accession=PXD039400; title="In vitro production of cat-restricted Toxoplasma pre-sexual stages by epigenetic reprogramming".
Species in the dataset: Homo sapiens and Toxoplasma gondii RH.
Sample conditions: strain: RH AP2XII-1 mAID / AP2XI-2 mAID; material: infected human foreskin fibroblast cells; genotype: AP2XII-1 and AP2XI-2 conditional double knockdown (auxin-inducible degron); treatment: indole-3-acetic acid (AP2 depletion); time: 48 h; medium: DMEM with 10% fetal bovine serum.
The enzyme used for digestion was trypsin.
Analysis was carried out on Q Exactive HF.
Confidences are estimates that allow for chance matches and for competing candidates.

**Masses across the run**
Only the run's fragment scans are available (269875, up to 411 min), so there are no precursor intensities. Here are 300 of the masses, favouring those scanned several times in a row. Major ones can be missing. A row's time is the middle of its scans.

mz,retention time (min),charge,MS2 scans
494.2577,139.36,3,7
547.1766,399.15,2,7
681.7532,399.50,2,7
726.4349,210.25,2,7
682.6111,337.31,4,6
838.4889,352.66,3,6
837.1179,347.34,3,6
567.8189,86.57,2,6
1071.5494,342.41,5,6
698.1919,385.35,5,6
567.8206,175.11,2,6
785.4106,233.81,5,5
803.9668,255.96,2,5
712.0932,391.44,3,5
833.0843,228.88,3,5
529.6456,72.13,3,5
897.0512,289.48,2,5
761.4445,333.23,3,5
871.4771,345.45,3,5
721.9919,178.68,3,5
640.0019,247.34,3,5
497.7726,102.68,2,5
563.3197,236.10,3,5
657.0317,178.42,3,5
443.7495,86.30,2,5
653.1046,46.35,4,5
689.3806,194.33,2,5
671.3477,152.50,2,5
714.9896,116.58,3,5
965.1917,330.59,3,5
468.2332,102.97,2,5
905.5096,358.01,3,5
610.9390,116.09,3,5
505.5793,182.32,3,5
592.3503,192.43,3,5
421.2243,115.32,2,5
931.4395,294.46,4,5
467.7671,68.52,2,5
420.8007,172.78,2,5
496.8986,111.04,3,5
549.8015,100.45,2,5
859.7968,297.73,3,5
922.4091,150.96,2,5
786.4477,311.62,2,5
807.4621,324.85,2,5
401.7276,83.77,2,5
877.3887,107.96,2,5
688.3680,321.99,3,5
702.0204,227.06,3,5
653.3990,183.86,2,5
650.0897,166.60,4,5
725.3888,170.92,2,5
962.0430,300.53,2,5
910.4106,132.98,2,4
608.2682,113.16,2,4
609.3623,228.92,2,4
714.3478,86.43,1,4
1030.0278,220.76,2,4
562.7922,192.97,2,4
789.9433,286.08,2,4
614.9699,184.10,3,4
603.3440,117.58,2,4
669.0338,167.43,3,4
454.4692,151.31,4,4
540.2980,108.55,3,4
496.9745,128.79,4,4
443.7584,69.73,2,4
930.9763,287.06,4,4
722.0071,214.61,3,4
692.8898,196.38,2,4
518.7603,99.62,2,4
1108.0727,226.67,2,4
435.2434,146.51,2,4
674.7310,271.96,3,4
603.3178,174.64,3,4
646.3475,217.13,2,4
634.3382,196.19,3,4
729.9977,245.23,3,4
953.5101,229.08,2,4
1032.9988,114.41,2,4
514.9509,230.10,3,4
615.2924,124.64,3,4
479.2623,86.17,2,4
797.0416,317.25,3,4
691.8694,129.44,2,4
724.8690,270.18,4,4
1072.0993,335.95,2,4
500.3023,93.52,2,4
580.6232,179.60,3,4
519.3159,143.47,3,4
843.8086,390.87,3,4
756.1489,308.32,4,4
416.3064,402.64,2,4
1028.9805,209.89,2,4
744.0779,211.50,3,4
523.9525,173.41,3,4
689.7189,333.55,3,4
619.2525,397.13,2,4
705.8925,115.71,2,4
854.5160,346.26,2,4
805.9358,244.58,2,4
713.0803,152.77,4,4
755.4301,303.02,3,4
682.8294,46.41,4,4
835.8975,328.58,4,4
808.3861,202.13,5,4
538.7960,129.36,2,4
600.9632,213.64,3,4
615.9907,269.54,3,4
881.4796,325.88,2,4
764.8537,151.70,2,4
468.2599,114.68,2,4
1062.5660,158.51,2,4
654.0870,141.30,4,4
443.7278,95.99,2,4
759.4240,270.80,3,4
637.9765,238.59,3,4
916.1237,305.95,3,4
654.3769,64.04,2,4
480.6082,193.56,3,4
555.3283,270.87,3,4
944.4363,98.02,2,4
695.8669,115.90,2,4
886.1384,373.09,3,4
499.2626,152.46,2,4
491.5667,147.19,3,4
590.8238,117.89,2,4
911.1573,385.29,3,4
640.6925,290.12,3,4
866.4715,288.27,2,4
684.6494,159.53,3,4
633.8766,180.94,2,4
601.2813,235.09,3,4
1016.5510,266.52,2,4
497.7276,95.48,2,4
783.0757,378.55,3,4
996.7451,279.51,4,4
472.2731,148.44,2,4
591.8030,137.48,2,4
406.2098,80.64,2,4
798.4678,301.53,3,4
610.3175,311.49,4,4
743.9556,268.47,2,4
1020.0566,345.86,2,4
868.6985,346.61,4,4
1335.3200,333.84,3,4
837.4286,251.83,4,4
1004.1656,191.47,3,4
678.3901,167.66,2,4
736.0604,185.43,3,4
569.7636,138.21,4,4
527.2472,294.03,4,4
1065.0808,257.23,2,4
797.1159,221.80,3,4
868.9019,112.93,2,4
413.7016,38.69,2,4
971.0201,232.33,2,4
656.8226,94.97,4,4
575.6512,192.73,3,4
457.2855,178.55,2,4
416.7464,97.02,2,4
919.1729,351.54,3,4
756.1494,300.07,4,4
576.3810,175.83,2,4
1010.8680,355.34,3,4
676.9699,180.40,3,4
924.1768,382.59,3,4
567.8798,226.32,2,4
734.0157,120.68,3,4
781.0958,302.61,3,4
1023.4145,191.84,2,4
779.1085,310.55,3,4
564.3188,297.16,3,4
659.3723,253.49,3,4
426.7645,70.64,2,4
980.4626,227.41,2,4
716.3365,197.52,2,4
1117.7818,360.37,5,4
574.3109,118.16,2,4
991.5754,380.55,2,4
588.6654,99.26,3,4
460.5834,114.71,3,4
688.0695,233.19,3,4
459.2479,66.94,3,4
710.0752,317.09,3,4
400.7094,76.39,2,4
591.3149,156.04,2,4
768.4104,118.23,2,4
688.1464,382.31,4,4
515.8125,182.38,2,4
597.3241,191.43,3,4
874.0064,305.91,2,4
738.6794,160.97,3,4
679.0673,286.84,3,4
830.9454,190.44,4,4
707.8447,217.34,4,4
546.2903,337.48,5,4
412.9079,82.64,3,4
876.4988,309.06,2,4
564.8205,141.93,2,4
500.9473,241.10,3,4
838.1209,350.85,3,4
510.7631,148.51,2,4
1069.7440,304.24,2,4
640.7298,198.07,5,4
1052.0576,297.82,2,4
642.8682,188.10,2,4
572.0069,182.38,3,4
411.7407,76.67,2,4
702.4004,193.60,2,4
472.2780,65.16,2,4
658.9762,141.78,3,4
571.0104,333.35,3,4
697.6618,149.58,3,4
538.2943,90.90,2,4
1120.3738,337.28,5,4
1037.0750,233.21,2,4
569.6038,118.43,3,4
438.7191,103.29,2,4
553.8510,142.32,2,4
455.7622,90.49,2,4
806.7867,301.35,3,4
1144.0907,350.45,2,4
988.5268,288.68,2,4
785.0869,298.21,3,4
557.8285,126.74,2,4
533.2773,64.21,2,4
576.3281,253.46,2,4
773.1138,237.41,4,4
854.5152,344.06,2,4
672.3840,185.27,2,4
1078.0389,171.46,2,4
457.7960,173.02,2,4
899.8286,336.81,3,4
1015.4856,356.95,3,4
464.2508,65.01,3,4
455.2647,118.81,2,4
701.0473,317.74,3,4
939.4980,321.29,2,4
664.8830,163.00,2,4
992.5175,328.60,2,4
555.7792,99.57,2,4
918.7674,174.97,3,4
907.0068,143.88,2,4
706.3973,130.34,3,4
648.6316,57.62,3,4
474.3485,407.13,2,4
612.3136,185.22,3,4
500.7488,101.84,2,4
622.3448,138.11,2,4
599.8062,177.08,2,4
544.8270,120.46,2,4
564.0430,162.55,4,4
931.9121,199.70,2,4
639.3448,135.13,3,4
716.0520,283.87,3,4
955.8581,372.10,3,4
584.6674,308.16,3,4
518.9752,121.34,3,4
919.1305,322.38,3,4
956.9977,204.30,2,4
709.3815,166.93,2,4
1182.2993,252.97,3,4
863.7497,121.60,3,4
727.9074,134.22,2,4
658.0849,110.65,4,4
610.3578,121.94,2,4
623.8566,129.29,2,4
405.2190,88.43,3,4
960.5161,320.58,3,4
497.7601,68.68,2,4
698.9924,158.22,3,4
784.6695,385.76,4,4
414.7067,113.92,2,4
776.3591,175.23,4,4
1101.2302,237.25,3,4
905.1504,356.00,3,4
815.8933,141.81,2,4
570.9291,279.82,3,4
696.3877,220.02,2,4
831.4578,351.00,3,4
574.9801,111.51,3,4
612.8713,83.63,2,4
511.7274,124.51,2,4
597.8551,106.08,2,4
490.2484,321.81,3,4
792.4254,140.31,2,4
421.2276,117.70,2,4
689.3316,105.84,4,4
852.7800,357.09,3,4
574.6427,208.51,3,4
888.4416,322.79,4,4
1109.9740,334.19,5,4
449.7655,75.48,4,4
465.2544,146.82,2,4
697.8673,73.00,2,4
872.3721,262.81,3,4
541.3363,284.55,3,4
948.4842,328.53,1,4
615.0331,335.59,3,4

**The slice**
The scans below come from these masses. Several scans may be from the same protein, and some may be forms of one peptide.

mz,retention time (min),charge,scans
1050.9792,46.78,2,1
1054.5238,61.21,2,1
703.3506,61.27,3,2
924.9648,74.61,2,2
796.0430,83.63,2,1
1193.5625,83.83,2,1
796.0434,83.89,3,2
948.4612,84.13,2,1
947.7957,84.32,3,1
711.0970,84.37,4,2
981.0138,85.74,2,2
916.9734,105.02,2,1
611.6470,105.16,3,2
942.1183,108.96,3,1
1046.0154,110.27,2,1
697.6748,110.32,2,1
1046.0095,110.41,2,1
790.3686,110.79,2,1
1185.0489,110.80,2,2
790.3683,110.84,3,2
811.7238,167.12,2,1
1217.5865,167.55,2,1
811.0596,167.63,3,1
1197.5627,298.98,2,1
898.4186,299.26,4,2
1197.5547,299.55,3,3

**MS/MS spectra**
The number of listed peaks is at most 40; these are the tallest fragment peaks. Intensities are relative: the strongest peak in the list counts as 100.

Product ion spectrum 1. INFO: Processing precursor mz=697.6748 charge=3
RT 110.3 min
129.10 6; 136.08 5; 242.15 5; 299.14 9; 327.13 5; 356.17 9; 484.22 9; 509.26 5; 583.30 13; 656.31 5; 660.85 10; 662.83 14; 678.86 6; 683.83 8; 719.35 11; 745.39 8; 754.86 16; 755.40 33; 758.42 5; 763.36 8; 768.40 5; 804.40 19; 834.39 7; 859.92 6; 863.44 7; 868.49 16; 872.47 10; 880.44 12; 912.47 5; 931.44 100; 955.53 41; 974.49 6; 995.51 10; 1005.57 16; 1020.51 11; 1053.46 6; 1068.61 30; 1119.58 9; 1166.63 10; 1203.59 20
Ranking:
1. C[Pyro-carbamidomethyl]VIQVAAYGSKPAADEATEK (0.70)
2. another sequence or form (0.30)
What each peak is:
129.10 → y1-18
136.08 → immonium Y
242.15 → IQ internal
356.17 → b3
484.22 → b4
683.83 → y13^2
719.35 → y14^2
754.86 → y15^2
763.36 → y7
804.40 → y16^2
834.39 → y8
859.92 → y17-17^2
931.44 → y9
1203.59 → y12

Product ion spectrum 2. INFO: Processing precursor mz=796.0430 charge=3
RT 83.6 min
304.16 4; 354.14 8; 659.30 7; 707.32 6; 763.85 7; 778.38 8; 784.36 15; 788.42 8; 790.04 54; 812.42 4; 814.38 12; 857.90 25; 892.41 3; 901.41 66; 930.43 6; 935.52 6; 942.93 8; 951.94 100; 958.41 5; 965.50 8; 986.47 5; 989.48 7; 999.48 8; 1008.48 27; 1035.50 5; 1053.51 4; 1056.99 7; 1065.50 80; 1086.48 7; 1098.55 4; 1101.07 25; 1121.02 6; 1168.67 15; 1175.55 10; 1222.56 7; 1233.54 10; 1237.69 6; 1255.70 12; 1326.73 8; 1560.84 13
Ranking:
1. QQNLTSSTLYFQC[Carbamidomethyl]RPEEER (0.99)
What each peak is:
304.16 → y2
354.14 → b3-17
659.30 → y5
707.32 → y10^2
763.85 → y11^2
790.04 → parent-18^3
814.38 → y12^2
857.90 → y13^2
892.41 → y14-18^2
901.41 → y14^2
942.93 → y15-18^2
951.94 → y15^2
958.41 → y7-17
999.48 → y16-18^2
1008.48 → y16^2
1056.99 → y17-17^2
1065.50 → y17^2
1121.02 → y18-17^2
1233.54 → y9-17

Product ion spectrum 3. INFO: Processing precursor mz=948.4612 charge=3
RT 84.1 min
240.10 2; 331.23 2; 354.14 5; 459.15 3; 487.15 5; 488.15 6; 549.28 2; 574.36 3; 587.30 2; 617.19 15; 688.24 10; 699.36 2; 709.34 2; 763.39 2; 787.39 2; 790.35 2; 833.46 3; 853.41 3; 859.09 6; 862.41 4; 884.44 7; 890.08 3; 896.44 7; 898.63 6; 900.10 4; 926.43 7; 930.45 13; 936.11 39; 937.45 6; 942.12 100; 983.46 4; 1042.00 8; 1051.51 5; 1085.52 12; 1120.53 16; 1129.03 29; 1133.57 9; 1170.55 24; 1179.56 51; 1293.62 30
Ranking:
1. QQNLTSSTLYFQC[Carbamidomethyl]RPEEERVEAR with an M+2 precursor (0.45)
2. QQN[Deamidated]LTSSTLYFQC[Carbamidomethyl]RPEEERVEAR with an M+1 precursor (0.10)
3. another sequence or form (0.45)
Either deamidation, or the instrument picked a heavier isotope.
What each peak is (first sequence):
240.10 → b2-17
354.14 → b3-17
853.41 → y13^2
926.43 → y14-17^2
942.12 → parent-17^3
1042.00 → y16^2
1085.52 → y17^2
1120.53 → y18-17^2
1129.03 → y18^2
1170.55 → y19-18^2
1179.56 → y19^2

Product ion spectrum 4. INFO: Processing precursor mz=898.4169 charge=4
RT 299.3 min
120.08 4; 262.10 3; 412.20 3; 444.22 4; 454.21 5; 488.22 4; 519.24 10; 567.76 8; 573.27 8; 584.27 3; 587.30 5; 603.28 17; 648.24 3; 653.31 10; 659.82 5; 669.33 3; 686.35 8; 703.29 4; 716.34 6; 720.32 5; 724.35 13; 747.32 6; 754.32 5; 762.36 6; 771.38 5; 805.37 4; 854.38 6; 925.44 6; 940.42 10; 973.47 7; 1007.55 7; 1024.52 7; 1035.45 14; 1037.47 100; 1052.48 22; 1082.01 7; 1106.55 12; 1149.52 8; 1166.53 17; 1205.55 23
Ranking:
1. NVNDSIQFAC[Carbamidomethyl]PENFVVFPAFQEPSEAAQFC[Carbamidomethyl]K (0.60)
2. another sequence or form (0.40)
What each peak is:
120.08 → immonium F
454.21 → y3
488.22 → PENF internal
519.24 → y9^2
573.27 → PAFQE internal
653.31 → y5
724.35 → y6
805.37 → y14^2
940.42 → y8
1037.47 → y9
1166.53 → y10

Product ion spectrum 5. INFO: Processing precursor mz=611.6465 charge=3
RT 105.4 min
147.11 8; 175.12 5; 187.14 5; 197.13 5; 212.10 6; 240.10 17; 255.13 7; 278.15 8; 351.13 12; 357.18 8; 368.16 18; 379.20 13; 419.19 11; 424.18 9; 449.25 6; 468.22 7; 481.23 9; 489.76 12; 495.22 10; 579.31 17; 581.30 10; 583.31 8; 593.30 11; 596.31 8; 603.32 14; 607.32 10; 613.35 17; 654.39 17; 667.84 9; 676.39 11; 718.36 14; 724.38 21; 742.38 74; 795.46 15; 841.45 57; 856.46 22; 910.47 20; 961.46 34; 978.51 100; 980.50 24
Ranking:
1. EQQLENLHVYTVTMK (0.99)
What each peak is:
147.11 → y1
240.10 → b2-18
278.15 → y2
357.18 → LEN internal
368.16 → b3-18
379.20 → y3
489.76 → y8^2
579.31 → y5
603.32 → y10^2
667.84 → y11^2
724.38 → y12^2
742.38 → y6
841.45 → y7
978.51 → y8

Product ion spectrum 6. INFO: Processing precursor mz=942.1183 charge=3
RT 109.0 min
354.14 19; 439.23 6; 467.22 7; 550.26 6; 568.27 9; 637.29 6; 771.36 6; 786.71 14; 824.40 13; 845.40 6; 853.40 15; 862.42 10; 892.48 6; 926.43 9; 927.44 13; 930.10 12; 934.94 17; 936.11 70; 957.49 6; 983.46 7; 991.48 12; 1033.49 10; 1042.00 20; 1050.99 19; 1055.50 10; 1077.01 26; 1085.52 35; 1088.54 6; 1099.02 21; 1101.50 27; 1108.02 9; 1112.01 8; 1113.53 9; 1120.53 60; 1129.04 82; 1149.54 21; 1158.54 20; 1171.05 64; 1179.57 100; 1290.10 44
Ranking:
1. [Gln->pyro-Glu]-QQNLTSSTLYFQC[Carbamidomethyl]RPEEERVEAR (0.90)
What each peak is:
354.14 → b3
439.23 → a4
467.22 → b4
550.26 → b5-18
568.27 → b5
637.29 → b6-18
771.36 → y12-17^2
824.40 → y20^3
853.40 → y13^2
862.42 → y21^3
926.43 → y14-17^2
934.94 → y14^2
936.11 → parent-18^3
991.48 → y15^2
1033.49 → y16-17^2
1042.00 → y16^2
1077.01 → y17-17^2
1085.52 → y17^2
1101.50 → b10-18
1120.53 → y18-17^2
1129.04 → y18^2
1171.05 → y19-17^2
1179.57 → y19^2
1290.10 → b21^2

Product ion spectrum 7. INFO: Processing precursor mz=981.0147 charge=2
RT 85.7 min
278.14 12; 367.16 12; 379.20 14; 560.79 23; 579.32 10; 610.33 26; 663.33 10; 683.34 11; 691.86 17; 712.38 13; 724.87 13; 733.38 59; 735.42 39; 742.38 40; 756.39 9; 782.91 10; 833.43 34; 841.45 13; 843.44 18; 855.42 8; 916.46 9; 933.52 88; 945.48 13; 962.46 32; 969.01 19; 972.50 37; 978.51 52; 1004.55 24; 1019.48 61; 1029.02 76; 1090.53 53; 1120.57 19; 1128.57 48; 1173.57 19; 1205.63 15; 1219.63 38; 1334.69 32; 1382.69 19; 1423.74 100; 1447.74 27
Compared with scan 5, this peptide measures about 128.10 Da heavier. Recurring here: that scan's y3, y5, y6, y7 and y8.
Ranking:
1. KEQQLENLHVYTVTMK (0.99)
What each peak is:
379.20 → y3
560.79 → b9^2
579.32 → y5
610.33 → b10^2
683.34 → b11-17^2
691.86 → b11^2
733.38 → b12-18^2
742.38 → y6
756.39 → b6
782.91 → b13-18^2
833.43 → b14-18^2
841.45 → y7
843.44 → y14-18^2
972.50 → parent-17^2
978.51 → y8
1120.57 → b9
1205.63 → y10
1219.63 → b10
1334.69 → y11
1382.69 → b11
1447.74 → y12

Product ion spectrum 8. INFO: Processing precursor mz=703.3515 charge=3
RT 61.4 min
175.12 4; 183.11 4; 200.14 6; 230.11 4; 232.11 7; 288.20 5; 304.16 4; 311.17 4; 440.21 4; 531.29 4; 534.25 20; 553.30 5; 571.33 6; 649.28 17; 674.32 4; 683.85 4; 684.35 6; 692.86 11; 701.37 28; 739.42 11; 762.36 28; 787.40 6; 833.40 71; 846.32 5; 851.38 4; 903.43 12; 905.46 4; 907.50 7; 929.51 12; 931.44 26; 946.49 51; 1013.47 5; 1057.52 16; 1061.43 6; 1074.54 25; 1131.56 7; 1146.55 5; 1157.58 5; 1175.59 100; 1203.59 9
Ranking:
1. C[Carbamidomethyl]VIQVAAYGSKPAADEATEK (0.60)
2. another sequence or form (0.40)
What each peak is:
232.11 → a2
905.46 → b8
931.44 → y9
1146.55 → y11
1203.59 → y12

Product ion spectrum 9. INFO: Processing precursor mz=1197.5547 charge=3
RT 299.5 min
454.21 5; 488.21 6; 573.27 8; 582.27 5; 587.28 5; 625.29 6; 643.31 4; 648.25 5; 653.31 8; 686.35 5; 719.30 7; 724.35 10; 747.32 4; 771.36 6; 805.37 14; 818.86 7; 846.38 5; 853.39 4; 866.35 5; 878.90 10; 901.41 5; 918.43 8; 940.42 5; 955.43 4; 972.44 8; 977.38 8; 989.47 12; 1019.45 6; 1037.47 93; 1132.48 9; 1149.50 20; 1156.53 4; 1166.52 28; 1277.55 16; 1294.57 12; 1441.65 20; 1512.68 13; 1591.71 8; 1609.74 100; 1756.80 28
Ranking:
1. NVNDSIQFAC[Carbamidomethyl]PENFVVFPAFQEPSEAAQFC[Carbamidomethyl]K (0.99)
What each peak is:
454.21 → y3
488.21 → PENF internal
573.27 → PAFQE internal
582.27 → y4
587.28 → PENFV internal
625.29 → b6-18
643.31 → b6
653.31 → y5
686.35 → PENFVV internal
724.35 → y6
771.36 → b7
805.37 → y14^2
853.39 → y7
878.90 → y15^2
901.41 → b8-17
918.43 → b8
940.42 → y8
972.44 → b9-17
989.47 → b9
1037.47 → y9
1132.48 → b10-17
1149.50 → b10
1166.52 → y10
1277.55 → y11-17
1294.57 → y11
1441.65 → y12
1512.68 → y13
1591.71 → y14-18
1609.74 → y14
1756.80 → y15

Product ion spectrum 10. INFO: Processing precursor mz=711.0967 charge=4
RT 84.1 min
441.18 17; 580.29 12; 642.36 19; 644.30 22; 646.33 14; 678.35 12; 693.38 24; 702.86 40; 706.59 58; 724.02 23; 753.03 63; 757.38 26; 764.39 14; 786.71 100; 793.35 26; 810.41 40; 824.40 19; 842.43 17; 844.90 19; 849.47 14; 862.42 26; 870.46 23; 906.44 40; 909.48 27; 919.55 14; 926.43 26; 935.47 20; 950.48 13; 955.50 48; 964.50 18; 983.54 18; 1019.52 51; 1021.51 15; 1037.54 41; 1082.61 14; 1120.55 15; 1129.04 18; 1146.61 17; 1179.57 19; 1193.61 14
Against scan 6, this peptide measures about 17.02 Da heavier. Recurring here: scan 6's y18^2, y19^2, y20^3 and y21^3.
Ranking:
1. QQNLTSSTLYFQC[Carbamidomethyl]RPEEERVEAR (0.60)
2. another sequence or form (0.40)
What each peak is:
706.59 → parent-18^4
724.02 → y17^3
753.03 → y18^3
786.71 → y19^3
824.40 → y20^3
844.90 → y13-17^2
862.42 → y21^3
926.43 → y14-17^2
1129.04 → y18^2
1179.57 → y19^2

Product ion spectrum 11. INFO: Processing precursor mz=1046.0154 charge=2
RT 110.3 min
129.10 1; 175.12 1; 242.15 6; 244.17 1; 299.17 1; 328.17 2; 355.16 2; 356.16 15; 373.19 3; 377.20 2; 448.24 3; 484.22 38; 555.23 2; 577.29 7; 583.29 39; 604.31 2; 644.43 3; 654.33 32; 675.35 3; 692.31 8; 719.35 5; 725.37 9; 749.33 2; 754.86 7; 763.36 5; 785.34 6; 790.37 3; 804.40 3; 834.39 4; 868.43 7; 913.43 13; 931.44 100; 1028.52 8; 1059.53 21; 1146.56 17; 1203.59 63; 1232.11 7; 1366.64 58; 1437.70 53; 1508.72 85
Ranking:
1. C[Pyro-carbamidomethyl]VIQVAAYGSKPAADEATEK (0.70)
2. another sequence or form (0.30)
What each peak is:
129.10 → y1-18
242.15 → IQ internal
299.17 → QVA internal
328.17 → a3
355.16 → PAAD internal
356.16 → b3
377.20 → y3
448.24 → y4
484.22 → b4
577.29 → y5
583.29 → b5
654.33 → b6
692.31 → y6
719.35 → y14^2
725.37 → b7
754.86 → y15^2
763.36 → y7
804.40 → y16^2
834.39 → y8
868.43 → y17^2
913.43 → y9-18
931.44 → y9
1059.53 → y10
1146.56 → y11
1203.59 → y12
1366.64 → y13
1437.70 → y14
1508.72 → y15

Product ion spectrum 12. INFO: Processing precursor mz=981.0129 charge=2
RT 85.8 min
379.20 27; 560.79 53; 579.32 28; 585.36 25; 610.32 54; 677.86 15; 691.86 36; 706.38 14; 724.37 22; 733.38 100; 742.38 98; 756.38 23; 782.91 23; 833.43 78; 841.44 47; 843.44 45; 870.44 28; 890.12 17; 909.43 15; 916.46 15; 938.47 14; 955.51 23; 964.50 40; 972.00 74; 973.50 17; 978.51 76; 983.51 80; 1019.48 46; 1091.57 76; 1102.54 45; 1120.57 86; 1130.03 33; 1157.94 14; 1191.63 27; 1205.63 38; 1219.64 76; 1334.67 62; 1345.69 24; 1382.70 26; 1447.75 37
The same precursor as scan 7 and at about the same time. Recurring here: that scan's y3, y5, y6, y7, y8, y10, y11 and y12.
Ranking:
1. KEQQLENLHVYTVTMK (0.99)
What each peak is:
379.20 → y3
560.79 → b9^2
579.32 → y5
610.32 → b10^2
691.86 → b11^2
724.37 → y6-18
733.38 → b12-18^2
742.38 → y6
756.38 → b6
782.91 → b13-18^2
833.43 → b14-18^2
841.44 → y7
843.44 → y14-18^2
870.44 → b7
972.00 → parent-18^2
978.51 → y8
983.51 → b8
1102.54 → b9-18
1120.57 → b9
1205.63 → y10
1219.64 → b10
1334.67 → y11
1382.70 → b11
1447.75 → y12

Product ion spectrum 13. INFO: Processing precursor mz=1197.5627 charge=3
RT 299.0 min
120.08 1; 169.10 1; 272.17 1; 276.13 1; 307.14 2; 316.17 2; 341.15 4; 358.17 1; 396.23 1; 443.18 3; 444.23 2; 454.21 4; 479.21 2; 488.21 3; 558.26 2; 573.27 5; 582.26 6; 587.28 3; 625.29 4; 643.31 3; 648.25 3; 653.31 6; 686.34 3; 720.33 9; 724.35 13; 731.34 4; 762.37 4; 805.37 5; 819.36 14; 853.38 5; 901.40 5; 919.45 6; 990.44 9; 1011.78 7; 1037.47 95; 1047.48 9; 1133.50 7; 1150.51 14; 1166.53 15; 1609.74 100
The same precursor as scan 9. The peaks in common include scan 9's y4, y5, y6, y7, y9, y10, y14 and y14^2.
Ranking:
1. NVNDSIQFAC[Carbamidomethyl]PENFVVFPAFQEPSEAAQFC[Carbamidomethyl]K (0.90)
What each peak is:
120.08 → immonium F
169.10 → PA internal
276.13 → QF internal
307.14 → y2
316.17 → FPA internal
341.15 → PEN internal
443.18 → b4
444.23 → PAFQ internal
454.21 → y3
488.21 → PENF internal
573.27 → PAFQE internal
582.26 → y4
587.28 → PENFV internal
625.29 → b6-18
643.31 → b6
653.31 → y5
724.35 → y6
805.37 → y14^2
853.38 → y7
901.40 → b8-17
919.45 → y16-18^2
1037.47 → y9
1166.53 → y10
1609.74 → y14

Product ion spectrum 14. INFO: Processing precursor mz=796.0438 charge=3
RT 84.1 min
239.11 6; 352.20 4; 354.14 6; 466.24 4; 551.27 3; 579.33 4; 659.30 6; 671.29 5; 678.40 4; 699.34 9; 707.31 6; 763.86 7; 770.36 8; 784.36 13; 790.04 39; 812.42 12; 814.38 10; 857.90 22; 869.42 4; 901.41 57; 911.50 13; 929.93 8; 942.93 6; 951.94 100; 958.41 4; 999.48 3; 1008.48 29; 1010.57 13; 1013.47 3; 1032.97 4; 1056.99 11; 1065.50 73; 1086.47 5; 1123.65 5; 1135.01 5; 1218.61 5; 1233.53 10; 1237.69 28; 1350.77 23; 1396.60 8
Same precursor as scan 2. Recurring here: that scan's y10^2, y11^2, y12^2, y13^2, y14^2, y15^2, y16^2 and y17^2.
Ranking:
1. QQNLTSSTLYFQC[Carbamidomethyl]RPEEER (0.99)
What each peak is:
239.11 → b2-18
354.14 → b3-17
466.24 → b4-18
659.30 → y5
707.31 → y10^2
763.86 → y11^2
790.04 → parent-18^3
814.38 → y12^2
857.90 → y13^2
901.41 → y14^2
942.93 → y15-18^2
951.94 → y15^2
958.41 → y7-17
999.48 → y16-18^2
1008.48 → y16^2
1032.97 → b17-18^2
1056.99 → y17-17^2
1065.50 → y17^2
1086.47 → y8-17
1233.53 → y9-17
1396.60 → y10-17

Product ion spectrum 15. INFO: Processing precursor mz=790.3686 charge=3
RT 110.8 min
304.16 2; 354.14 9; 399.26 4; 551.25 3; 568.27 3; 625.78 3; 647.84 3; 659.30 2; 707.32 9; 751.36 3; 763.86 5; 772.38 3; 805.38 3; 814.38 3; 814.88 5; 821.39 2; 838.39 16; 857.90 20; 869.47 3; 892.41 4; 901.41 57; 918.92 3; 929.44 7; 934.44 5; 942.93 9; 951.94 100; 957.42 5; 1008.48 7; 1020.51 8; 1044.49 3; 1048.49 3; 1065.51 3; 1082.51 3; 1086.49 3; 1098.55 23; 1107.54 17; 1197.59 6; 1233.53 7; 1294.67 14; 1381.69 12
Relative to scan 2, the neutral mass is about 17.02 Da lighter. Shared peaks include scan 2's y10^2, y11^2, y12^2, y13^2, y14^2, y15^2, y16^2 and y17^2.
Ranking:
1. [Gln->pyro-Glu]-QQNLTSSTLYFQC[Carbamidomethyl]RPEEER (0.99)
What each peak is:
304.16 → y2
354.14 → b3
551.25 → b5-17
568.27 → b5
625.78 → y9^2
659.30 → y5
707.32 → y10^2
763.86 → y11^2
805.38 → y12-18^2
814.38 → y12^2
814.88 → y12^2 isotope
857.90 → y13^2
892.41 → y14-18^2
901.41 → y14^2
942.93 → y15-18^2
951.94 → y15^2
957.42 → y7-18
1008.48 → y16^2
1065.51 → y17^2
1233.53 → y9-17

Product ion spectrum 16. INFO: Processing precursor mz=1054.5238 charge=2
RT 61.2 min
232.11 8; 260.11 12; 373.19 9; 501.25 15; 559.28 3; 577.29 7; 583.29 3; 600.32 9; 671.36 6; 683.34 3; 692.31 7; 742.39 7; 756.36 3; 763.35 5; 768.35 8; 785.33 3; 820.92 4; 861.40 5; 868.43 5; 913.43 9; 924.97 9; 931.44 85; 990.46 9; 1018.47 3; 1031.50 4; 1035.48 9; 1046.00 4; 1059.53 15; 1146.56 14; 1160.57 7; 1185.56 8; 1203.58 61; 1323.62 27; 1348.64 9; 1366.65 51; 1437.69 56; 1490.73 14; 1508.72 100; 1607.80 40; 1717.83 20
Ranking:
1. C[Carbamidomethyl]VIQVAAYGSKPAADEATEK (0.99)
What each peak is:
232.11 → a2
260.11 → b2
373.19 → b3
501.25 → b4
559.28 → y5-18
577.29 → y5
583.29 → b5-17
600.32 → b5
671.36 → b6
692.31 → y6
742.39 → b7
763.35 → y7
868.43 → y17^2
913.43 → y9-18
924.97 → y18^2
931.44 → y9
1031.50 → b10-18
1059.53 → y10
1146.56 → y11
1160.57 → b11-17
1203.58 → y12
1348.64 → y13-18
1366.65 → y13
1437.69 → y14
1490.73 → y15-18
1508.72 → y15
1607.80 → y16
1717.83 → y17-18

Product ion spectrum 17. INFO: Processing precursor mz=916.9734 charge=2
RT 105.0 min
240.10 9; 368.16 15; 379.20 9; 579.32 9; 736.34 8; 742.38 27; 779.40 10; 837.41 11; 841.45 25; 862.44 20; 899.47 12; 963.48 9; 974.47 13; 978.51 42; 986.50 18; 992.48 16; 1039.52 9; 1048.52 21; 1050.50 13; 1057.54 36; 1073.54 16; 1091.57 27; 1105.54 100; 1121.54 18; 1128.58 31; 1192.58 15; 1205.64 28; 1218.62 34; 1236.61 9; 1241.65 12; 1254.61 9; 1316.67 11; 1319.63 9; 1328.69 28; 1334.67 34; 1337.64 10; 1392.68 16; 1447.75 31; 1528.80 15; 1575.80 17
The same neutral mass as scan 5, at another charge and at about the same time. Shared peaks include scan 5's y3, y5, y6, y7 and y8.
Ranking:
1. EQQLENLHVYTVTMK (0.90)
What each peak is:
240.10 → b2-18
368.16 → b3-18
379.20 → y3
579.32 → y5
742.38 → y6
779.40 → y13-18^2
837.41 → b7-18
841.45 → y7
974.47 → b8-18
978.51 → y8
992.48 → b8
1073.54 → b9-18
1205.64 → y10
1236.61 → b10-18
1254.61 → b10
1316.67 → y11-18
1334.67 → y11
1337.64 → b11-18
1447.75 → y12
1575.80 → y13

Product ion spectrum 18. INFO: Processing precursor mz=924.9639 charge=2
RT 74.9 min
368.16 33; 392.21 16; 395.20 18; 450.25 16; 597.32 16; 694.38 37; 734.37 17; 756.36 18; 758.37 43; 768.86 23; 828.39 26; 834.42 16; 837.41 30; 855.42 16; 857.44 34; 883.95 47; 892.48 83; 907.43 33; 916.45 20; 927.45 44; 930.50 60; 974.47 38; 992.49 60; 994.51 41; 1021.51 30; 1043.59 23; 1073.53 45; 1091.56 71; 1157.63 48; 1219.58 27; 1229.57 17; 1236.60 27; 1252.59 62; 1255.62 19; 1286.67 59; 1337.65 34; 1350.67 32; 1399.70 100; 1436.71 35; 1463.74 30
Compared with scan 17, this peptide measures about 15.98 Da heavier. Shared peaks include scan 17's b8. Moved by the same mass: that scan's y6 to 758.37, y7 to 857.44, y8 to 994.51, y11 to 1350.67, y12 to 1463.74.
Ranking:
1. EQQLENLHVYTVTM[Oxidation]K (0.90)
What each peak is:
368.16 → b3-18
395.20 → y3
694.38 → y6-64
758.37 → y6
837.41 → b7-18
855.42 → b7
857.44 → y7
916.45 → parent-17^2
930.50 → y8-64
974.47 → b8-18
992.49 → b8
994.51 → y8
1043.59 → y9-64
1073.53 → b9-18
1091.56 → b9
1157.63 → y10-64
1236.60 → b10-18
1286.67 → y11-64
1337.65 → b11-18
1350.67 → y11
1436.71 → b12-18
1463.74 → y12

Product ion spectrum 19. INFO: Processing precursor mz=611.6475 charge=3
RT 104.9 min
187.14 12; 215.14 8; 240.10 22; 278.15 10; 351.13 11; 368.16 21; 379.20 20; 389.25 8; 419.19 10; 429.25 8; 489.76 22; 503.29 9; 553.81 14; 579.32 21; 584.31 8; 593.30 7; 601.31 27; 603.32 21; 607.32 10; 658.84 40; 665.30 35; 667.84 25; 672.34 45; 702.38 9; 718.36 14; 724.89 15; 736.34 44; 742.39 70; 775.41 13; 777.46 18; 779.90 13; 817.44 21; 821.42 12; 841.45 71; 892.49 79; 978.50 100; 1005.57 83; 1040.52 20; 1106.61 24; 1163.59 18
Same precursor as scan 5. The peaks in common include that scan's y3, y5, y6, y7, y8, y8^2, y10^2 and y11^2.
Ranking:
1. EQQLENLHVYTVTMK (0.99)
What each peak is:
240.10 → b2-18
278.15 → y2
368.16 → b3-18
379.20 → y3
489.76 → y8^2
579.32 → y5
603.32 → y10^2
658.84 → y11-18^2
667.84 → y11^2
742.39 → y6
779.90 → y13-17^2
841.45 → y7
978.50 → y8

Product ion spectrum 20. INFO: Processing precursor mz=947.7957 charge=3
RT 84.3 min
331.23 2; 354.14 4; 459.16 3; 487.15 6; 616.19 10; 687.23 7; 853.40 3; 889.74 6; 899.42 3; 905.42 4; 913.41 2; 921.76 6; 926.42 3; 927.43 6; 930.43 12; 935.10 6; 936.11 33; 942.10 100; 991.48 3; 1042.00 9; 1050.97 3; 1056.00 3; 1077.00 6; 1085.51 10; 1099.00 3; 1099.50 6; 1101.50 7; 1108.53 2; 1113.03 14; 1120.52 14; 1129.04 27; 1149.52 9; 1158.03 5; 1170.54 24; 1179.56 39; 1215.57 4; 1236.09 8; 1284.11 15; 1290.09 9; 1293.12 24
Against scan 6, the neutral mass is about 17.03 Da heavier. Shared peaks include scan 6's y13^2, y15^2, y17^2, y18^2 and y19^2.
Ranking:
1. QQNLTSSTLYFQC[Carbamidomethyl]RPEEERVEAR (0.90)
What each peak is:
354.14 → b3-17
853.40 → y13^2
926.42 → y14-17^2
942.10 → parent-17^3
991.48 → y15^2
1042.00 → b17^2
1077.00 → y17-17^2
1085.51 → y17^2
1120.52 → y18-17^2
1129.04 → y18^2
1170.54 → y19-18^2
1179.56 → y19^2
1236.09 → y20^2
1284.11 → y21-18^2
1290.09 → b21-17^2
1293.12 → y21^2

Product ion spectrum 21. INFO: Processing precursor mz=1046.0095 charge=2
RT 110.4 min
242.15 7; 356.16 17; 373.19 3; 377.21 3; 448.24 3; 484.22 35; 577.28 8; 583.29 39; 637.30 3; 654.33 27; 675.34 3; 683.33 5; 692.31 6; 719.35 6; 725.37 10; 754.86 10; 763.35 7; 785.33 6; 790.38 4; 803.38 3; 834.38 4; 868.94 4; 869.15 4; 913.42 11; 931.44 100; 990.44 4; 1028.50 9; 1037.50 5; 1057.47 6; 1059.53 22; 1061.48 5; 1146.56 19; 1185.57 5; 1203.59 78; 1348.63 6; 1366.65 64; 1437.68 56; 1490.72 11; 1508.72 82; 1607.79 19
Against scan 16, this peptide measures about 17.03 Da lighter. Shared peaks include scan 16's y9, y10, y11, y12, y13, y14, y15 and y16. Moved by the same mass: that scan's b3 to 356.16, b4 to 484.22, b5 to 583.29, b6 to 654.33, b7 to 725.37.
Ranking:
1. C[Pyro-carbamidomethyl]VIQVAAYGSKPAADEATEK (0.70)
2. another sequence or form (0.30)
What each peak is:
242.15 → IQ internal
356.16 → b3
377.21 → y3
448.24 → y4
484.22 → b4
577.28 → y5
583.29 → b5
637.30 → b6-17
654.33 → b6
692.31 → y6
719.35 → y14^2
725.37 → b7
754.86 → y15^2
763.35 → y7
834.38 → y8
913.42 → y9-18
931.44 → y9
1037.50 → parent-17^2
1059.53 → y10
1146.56 → y11
1185.57 → y12-18
1203.59 → y12
1348.63 → y13-18
1366.65 → y13
1437.68 → y14
1490.72 → y15-18
1508.72 → y15
1607.79 → y16

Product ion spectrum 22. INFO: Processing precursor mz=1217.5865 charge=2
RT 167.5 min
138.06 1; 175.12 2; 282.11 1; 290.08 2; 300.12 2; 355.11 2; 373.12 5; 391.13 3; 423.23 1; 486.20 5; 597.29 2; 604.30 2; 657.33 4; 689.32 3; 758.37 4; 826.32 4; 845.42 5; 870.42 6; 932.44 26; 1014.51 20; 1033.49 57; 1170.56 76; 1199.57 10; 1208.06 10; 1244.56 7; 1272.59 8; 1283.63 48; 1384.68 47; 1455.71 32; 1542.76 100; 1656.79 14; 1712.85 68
Ranking:
1. EC[Carbamidomethyl]TLNTGLSATLHTSSTSFTFR with an M+3 precursor (0.95)
What each peak is:
175.12 → y1
290.08 → b2
373.12 → b3-18
391.13 → b3
423.23 → y3
486.20 → b4-18
657.33 → y5
758.37 → y6
845.42 → y7
932.44 → y8
1033.49 → y9
1170.56 → y10
1244.56 → b12-17
1283.63 → y11
1384.68 → y12
1455.71 → y13
1542.76 → y14
1712.85 → y16

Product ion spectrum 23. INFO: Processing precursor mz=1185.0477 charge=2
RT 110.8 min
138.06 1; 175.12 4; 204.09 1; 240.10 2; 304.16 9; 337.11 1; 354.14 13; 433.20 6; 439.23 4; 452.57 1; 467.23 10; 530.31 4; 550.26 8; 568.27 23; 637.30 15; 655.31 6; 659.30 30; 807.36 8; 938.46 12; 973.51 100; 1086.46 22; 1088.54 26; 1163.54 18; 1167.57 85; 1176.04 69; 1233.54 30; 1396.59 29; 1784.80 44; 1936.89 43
Same neutral mass as scan 15, at another charge and at about the same time. Recurring here: that scan's b3, b5, y2 and y5.
Ranking:
1. [Gln->pyro-Glu]-QQNLTSSTLYFQC[Carbamidomethyl]RPEEER (0.99)
What each peak is:
175.12 → y1
240.10 → b2
304.16 → y2
337.11 → b3-17
354.14 → b3
433.20 → y3
439.23 → a4
467.23 → b4
550.26 → b5-18
568.27 → b5
637.30 → b6-18
655.31 → b6
659.30 → y5
938.46 → b9-18
1086.46 → y8-17
1176.04 → parent-18^2
1233.54 → y9-17
1396.59 → y10-17
1784.80 → y14-17
1936.89 → b16

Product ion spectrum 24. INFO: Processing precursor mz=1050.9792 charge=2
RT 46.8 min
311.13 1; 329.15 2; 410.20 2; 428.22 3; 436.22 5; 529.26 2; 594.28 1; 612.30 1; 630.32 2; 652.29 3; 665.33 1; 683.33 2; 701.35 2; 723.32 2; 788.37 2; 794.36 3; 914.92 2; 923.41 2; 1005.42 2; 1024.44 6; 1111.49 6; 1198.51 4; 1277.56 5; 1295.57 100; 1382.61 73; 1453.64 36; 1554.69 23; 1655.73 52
Ranking:
1. SATSVTTASPSSTEAATDSSSR (0.99)
What each peak is:
329.15 → b4-18
428.22 → b5-18
436.22 → y4
529.26 → b6-18
630.32 → b7-18
652.29 → y6
701.35 → b8-18
723.32 → y7
788.37 → b9-18
794.36 → y8
923.41 → y9
1024.44 → y10
1111.49 → y11
1198.51 → y12
1277.56 → y13-18
1295.57 → y13
1382.61 → y14
1453.64 → y15
1554.69 → y16
1655.73 → y17

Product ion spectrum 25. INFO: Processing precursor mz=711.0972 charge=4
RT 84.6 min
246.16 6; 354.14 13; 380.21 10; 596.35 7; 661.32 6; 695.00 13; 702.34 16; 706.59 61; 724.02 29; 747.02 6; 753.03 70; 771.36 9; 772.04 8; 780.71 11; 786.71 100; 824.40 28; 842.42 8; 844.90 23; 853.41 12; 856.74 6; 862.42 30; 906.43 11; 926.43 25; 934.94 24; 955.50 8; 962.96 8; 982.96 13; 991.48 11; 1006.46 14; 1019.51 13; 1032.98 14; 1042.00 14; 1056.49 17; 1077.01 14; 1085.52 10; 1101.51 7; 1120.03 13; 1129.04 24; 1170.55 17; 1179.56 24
Same neutral mass as scan 20, at another charge and at about the same time. The peaks in common include that scan's y13^2, y15^2, y17^2, y18^2 and y19^2.
Ranking:
1. QQNLTSSTLYFQC[Carbamidomethyl]RPEEERVEAR (0.99)
What each peak is:
246.16 → y2
354.14 → b3-17
380.21 → y6^2
661.32 → y15^3
695.00 → y16^3
706.59 → parent-18^4
724.02 → y17^3
753.03 → y18^3
771.36 → y12-17^2
786.71 → y19^3
824.40 → y20^3
844.90 → y13-17^2
853.41 → y13^2
862.42 → y21^3
926.43 → y14-17^2
934.94 → y14^2
982.96 → y15-17^2
991.48 → y15^2
1032.98 → b17-18^2
1077.01 → y17-17^2
1085.52 → y17^2
1120.03 → y18-18^2
1129.04 → y18^2
1170.55 → y19-18^2
1179.56 → y19^2

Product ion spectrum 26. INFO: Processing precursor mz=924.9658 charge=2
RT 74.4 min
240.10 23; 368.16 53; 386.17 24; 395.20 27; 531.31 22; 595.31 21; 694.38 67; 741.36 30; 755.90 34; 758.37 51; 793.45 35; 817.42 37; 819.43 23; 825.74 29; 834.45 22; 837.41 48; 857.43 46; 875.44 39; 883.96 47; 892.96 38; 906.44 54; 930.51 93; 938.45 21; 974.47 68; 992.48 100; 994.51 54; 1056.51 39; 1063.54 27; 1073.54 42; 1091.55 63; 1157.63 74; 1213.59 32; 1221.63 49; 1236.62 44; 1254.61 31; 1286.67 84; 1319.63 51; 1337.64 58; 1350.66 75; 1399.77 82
Same precursor as scan 18. The peaks in common include that scan's b8, b9, y3, y6, y7, y8 and y11.
Ranking:
1. EQQLENLHVYTVTM[Oxidation]K (0.99)
What each peak is:
240.10 → b2-18
368.16 → b3-18
386.17 → b3
395.20 → y3
531.31 → y5-64
595.31 → y5
694.38 → y6-64
758.37 → y6
793.45 → y7-64
837.41 → b7-18
857.43 → y7
892.96 → parent-64^2
930.51 → y8-64
974.47 → b8-18
992.48 → b8
994.51 → y8
1073.54 → b9-18
1091.55 → b9
1157.63 → y10-64
1221.63 → y10
1254.61 → b10
1286.67 → y11-64
1337.64 → b11-18
1350.66 → y11
1399.77 → y12-64

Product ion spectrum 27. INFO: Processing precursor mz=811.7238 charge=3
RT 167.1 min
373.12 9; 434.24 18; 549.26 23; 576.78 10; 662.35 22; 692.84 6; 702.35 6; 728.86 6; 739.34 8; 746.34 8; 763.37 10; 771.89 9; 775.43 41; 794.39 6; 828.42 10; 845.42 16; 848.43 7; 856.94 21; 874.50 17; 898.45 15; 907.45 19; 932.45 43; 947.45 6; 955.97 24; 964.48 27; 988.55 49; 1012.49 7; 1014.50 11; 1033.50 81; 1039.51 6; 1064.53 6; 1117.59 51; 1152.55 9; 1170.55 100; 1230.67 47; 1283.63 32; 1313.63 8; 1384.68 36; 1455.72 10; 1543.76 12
Ranking:
1. EC[Carbamidomethyl]TLNTGLSATLHTSSTSFTFR with an M+2 precursor (0.95)
What each peak is:
373.12 → b3-18
576.78 → y10-18^2
692.84 → y12^2
763.37 → y14-17^2
771.89 → y14^2
828.42 → y15^2
845.42 → y7
848.43 → y16-17^2
856.94 → y16^2
898.45 → y17-18^2
907.45 → y17^2
932.45 → y8
955.97 → y18-17^2
964.48 → y18^2
1012.49 → y19-17^2
1033.50 → y9
1152.55 → y10-18
1170.55 → y10
1283.63 → y11
1384.68 → y12
1455.72 → y13

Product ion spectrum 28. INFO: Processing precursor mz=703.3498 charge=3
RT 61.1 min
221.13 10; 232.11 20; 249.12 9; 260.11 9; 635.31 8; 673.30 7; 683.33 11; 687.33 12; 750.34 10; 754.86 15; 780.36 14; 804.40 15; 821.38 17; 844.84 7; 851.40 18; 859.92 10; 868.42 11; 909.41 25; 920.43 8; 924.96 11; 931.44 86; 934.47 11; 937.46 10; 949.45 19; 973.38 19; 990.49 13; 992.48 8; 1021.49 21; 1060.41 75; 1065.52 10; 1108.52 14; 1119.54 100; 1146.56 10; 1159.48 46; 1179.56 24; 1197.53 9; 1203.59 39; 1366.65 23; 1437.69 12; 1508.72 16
Same neutral mass as scan 16, in a different charge state and at about the same time. The peaks in common include that scan's y9, y11, y12, y13, y14, y15, y17^2 and y18^2.
Ranking:
1. C[Carbamidomethyl]VIQVAAYGSKPAADEATEK (0.90)
What each peak is:
232.11 → a2
260.11 → b2
754.86 → y15^2
804.40 → y16^2
859.92 → y17-17^2
868.42 → y17^2
924.96 → y18^2
931.44 → y9
1146.56 → y11
1203.59 → y12
1366.65 → y13
1437.69 → y14
1508.72 → y15

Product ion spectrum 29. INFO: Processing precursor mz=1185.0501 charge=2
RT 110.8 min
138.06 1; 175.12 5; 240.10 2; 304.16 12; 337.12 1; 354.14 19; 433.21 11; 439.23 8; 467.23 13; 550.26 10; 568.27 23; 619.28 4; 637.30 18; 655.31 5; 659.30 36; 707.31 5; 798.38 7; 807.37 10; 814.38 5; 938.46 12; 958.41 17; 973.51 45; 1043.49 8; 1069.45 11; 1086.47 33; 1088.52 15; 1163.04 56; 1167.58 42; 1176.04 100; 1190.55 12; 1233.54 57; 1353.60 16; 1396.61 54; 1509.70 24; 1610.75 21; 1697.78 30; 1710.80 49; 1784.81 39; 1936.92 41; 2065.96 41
Same neutral mass as scan 15, at another charge and at about the same time. The peaks in common include scan 15's b3, b5, y2, y5, y10^2 and y12^2.
Ranking:
1. [Gln->pyro-Glu]-QQNLTSSTLYFQC[Carbamidomethyl]RPEEER (0.99)
What each peak is:
175.12 → y1
240.10 → b2
304.16 → y2
337.12 → b3-17
354.14 → b3
433.21 → y3
439.23 → a4
467.23 → b4
550.26 → b5-18
568.27 → b5
637.30 → b6-18
655.31 → b6
659.30 → y5
707.31 → y10^2
798.38 → y6-17
814.38 → y12^2
938.46 → b9-18
958.41 → y7-17
1086.47 → y8-17
1176.04 → parent-18^2
1233.54 → y9-17
1396.61 → y10-17
1710.80 → b14
1784.81 → y14-17

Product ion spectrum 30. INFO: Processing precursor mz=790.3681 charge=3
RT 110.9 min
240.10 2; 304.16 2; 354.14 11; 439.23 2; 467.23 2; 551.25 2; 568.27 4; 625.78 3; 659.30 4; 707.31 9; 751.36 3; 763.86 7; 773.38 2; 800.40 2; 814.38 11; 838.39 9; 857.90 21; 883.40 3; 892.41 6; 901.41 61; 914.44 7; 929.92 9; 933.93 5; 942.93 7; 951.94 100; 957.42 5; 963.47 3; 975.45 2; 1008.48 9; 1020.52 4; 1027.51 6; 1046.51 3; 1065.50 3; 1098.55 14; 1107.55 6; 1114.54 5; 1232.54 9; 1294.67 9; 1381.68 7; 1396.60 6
Same precursor as scan 15 and at about the same time. Shared peaks include scan 15's y10^2, y11^2, y12^2, y13^2, y14^2, y15^2, y16^2 and y17^2.
Ranking:
1. [Gln->pyro-Glu]-QQNLTSSTLYFQC[Carbamidomethyl]RPEEER (0.99)
What each peak is:
240.10 → b2
304.16 → y2
354.14 → b3
439.23 → a4
467.23 → b4
551.25 → b5-17
568.27 → b5
625.78 → y9^2
659.30 → y5
707.31 → y10^2
763.86 → y11^2
814.38 → y12^2
857.90 → y13^2
892.41 → y14-18^2
901.41 → y14^2
942.93 → y15-18^2
951.94 → y15^2
957.42 → y7-18
1008.48 → y16^2
1065.50 → y17^2
1232.54 → y9-18
1396.60 → y10-17

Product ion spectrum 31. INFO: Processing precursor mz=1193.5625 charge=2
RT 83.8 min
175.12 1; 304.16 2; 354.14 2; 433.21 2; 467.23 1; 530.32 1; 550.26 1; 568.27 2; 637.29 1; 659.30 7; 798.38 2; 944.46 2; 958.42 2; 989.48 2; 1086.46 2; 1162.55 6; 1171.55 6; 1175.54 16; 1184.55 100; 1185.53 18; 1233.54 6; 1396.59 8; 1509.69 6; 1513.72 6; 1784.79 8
Against scan 29, the neutral mass is about 17.02 Da heavier. Shared peaks include that scan's y1, y2, y3 and y5.
Ranking:
1. QQNLTSSTLYFQC[Carbamidomethyl]RPEEER (0.60)
2. another sequence or form (0.40)
What each peak is:
175.12 → y1
304.16 → y2
354.14 → b3-17
433.21 → y3
467.23 → b4-17
568.27 → b5-17
659.30 → y5
798.38 → y6-17
958.42 → y7-17
1086.46 → y8-17
1184.55 → parent-18^2
1233.54 → y9-17
1396.59 → y10-17
1509.69 → y11-17
1784.79 → y14-17

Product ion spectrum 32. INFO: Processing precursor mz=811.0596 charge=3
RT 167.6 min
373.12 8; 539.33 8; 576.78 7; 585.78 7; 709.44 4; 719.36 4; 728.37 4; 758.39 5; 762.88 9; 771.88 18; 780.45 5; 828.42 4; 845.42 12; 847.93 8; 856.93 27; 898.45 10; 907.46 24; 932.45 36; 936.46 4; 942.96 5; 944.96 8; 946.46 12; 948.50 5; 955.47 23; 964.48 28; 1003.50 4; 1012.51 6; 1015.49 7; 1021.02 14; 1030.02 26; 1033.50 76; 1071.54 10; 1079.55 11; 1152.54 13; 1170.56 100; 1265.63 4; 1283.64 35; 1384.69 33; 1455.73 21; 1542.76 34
Ranking:
1. EC[Carbamidomethyl]TLNTGLSATLHTSSTSFTFR (0.99)
What each peak is:
373.12 → b3-18
576.78 → y10-18^2
585.78 → y10^2
719.36 → y13-18^2
728.37 → y13^2
758.39 → y6
762.88 → y14-18^2
771.88 → y14^2
828.42 → y15^2
845.42 → y7
847.93 → y16-18^2
856.93 → y16^2
898.45 → y17-18^2
907.46 → y17^2
932.45 → y8
955.47 → y18-18^2
964.48 → y18^2
1012.51 → y19-17^2
1015.49 → y9-18
1021.02 → y19^2
1033.50 → y9
1071.54 → y20^2
1152.54 → y10-18
1170.56 → y10
1265.63 → y11-18
1283.64 → y11
1384.69 → y12
1455.73 → y13
1542.76 → y14

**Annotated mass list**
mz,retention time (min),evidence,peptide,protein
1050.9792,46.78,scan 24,SATSVTTASPSSTEAATDSSSR,a variant or close relative of SAG-related sequence protein SRS48K (V4YIR2)
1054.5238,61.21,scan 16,C[Carbamidomethyl]VIQVAAYGSKPAADEATEK,SAG-related sequence protein SRS48K (V4YIR2)
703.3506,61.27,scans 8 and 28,C[Carbamidomethyl]VIQVAAYGSKPAADEATEK,SAG-related sequence protein SRS48K (V4YIR2)
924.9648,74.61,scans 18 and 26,EQQLENLHVYTVTM[Oxidation]K,SAG-related sequence protein SRS48K (V4YIR2)
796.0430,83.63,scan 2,QQNLTSSTLYFQC[Carbamidomethyl]RPEEER,SAG-related sequence protein SRS48K (V4YIR2)
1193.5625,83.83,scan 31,QQNLTSSTLYFQC[Carbamidomethyl]RPEEER (uncertain),"SAG-related sequence protein SRS48K (V4YIR2), if the peptide is right"
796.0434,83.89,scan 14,QQNLTSSTLYFQC[Carbamidomethyl]RPEEER,SAG-related sequence protein SRS48K (V4YIR2)
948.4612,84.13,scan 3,QQNLTSSTLYFQC[Carbamidomethyl]RPEEERVEAR with an M+2 precursor (only a guess),"SAG-related sequence protein SRS48K (V4YIR2), if the peptide is right"
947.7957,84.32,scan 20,QQNLTSSTLYFQC[Carbamidomethyl]RPEEERVEAR,SAG-related sequence protein SRS48K (V4YIR2)
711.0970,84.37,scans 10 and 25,QQNLTSSTLYFQC[Carbamidomethyl]RPEEERVEAR,SAG-related sequence protein SRS48K (V4YIR2)
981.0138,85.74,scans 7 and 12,KEQQLENLHVYTVTMK,SAG-related sequence protein SRS48K (V4YIR2)
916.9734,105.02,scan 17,EQQLENLHVYTVTMK,SAG-related sequence protein SRS48K (V4YIR2)
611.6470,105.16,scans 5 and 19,EQQLENLHVYTVTMK,SAG-related sequence protein SRS48K (V4YIR2)
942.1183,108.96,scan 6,[Gln->pyro-Glu]-QQNLTSSTLYFQC[Carbamidomethyl]RPEEERVEAR,SAG-related sequence protein SRS48K (V4YIR2)
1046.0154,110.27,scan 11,C[Pyro-carbamidomethyl]VIQVAAYGSKPAADEATEK (uncertain),"SAG-related sequence protein SRS48K (V4YIR2), if the peptide is right"
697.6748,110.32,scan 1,C[Pyro-carbamidomethyl]VIQVAAYGSKPAADEATEK (uncertain),"SAG-related sequence protein SRS48K (V4YIR2), if the peptide is right"
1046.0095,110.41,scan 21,C[Pyro-carbamidomethyl]VIQVAAYGSKPAADEATEK (uncertain),"SAG-related sequence protein SRS48K (V4YIR2), if the peptide is right"
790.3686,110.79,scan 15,[Gln->pyro-Glu]-QQNLTSSTLYFQC[Carbamidomethyl]RPEEER,SAG-related sequence protein SRS48K (V4YIR2)
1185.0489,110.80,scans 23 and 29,[Gln->pyro-Glu]-QQNLTSSTLYFQC[Carbamidomethyl]RPEEER,SAG-related sequence protein SRS48K (V4YIR2)
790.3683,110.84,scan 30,[Gln->pyro-Glu]-QQNLTSSTLYFQC[Carbamidomethyl]RPEEER,SAG-related sequence protein SRS48K (V4YIR2)
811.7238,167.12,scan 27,EC[Carbamidomethyl]TLNTGLSATLHTSSTSFTFR with an M+2 precursor,SAG-related sequence protein SRS48K (V4YIR2)
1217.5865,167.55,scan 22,EC[Carbamidomethyl]TLNTGLSATLHTSSTSFTFR with an M+3 precursor,SAG-related sequence protein SRS48K (V4YIR2)
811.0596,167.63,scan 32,EC[Carbamidomethyl]TLNTGLSATLHTSSTSFTFR,SAG-related sequence protein SRS48K (V4YIR2)
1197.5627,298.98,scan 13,NVNDSIQFAC[Carbamidomethyl]PENFVVFPAFQEPSEAAQFC[Carbamidomethyl]K,SAG-related sequence protein SRS48K (V4YIR2)
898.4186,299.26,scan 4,NVNDSIQFAC[Carbamidomethyl]PENFVVFPAFQEPSEAAQFC[Carbamidomethyl]K (uncertain),"SAG-related sequence protein SRS48K (V4YIR2), if the peptide is right"
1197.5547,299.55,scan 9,NVNDSIQFAC[Carbamidomethyl]PENFVVFPAFQEPSEAAQFC[Carbamidomethyl]K,SAG-related sequence protein SRS48K (V4YIR2)

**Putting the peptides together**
- Scans 2, 5, 6, 7, 9, 12, 13, 14, 15, 16, 17, 18, 19, 20, 22, 23, 24, 25, 26, 27, 28, 29, 30 and 32: 8 peptides of SAG-related sequence protein SRS48K (TGVEG_441960, V4YIR2, Toxoplasma gondii) or of its close relatives. Scans 1, 3, 4, 8, 10, 11, 21 and 31 may belong here too.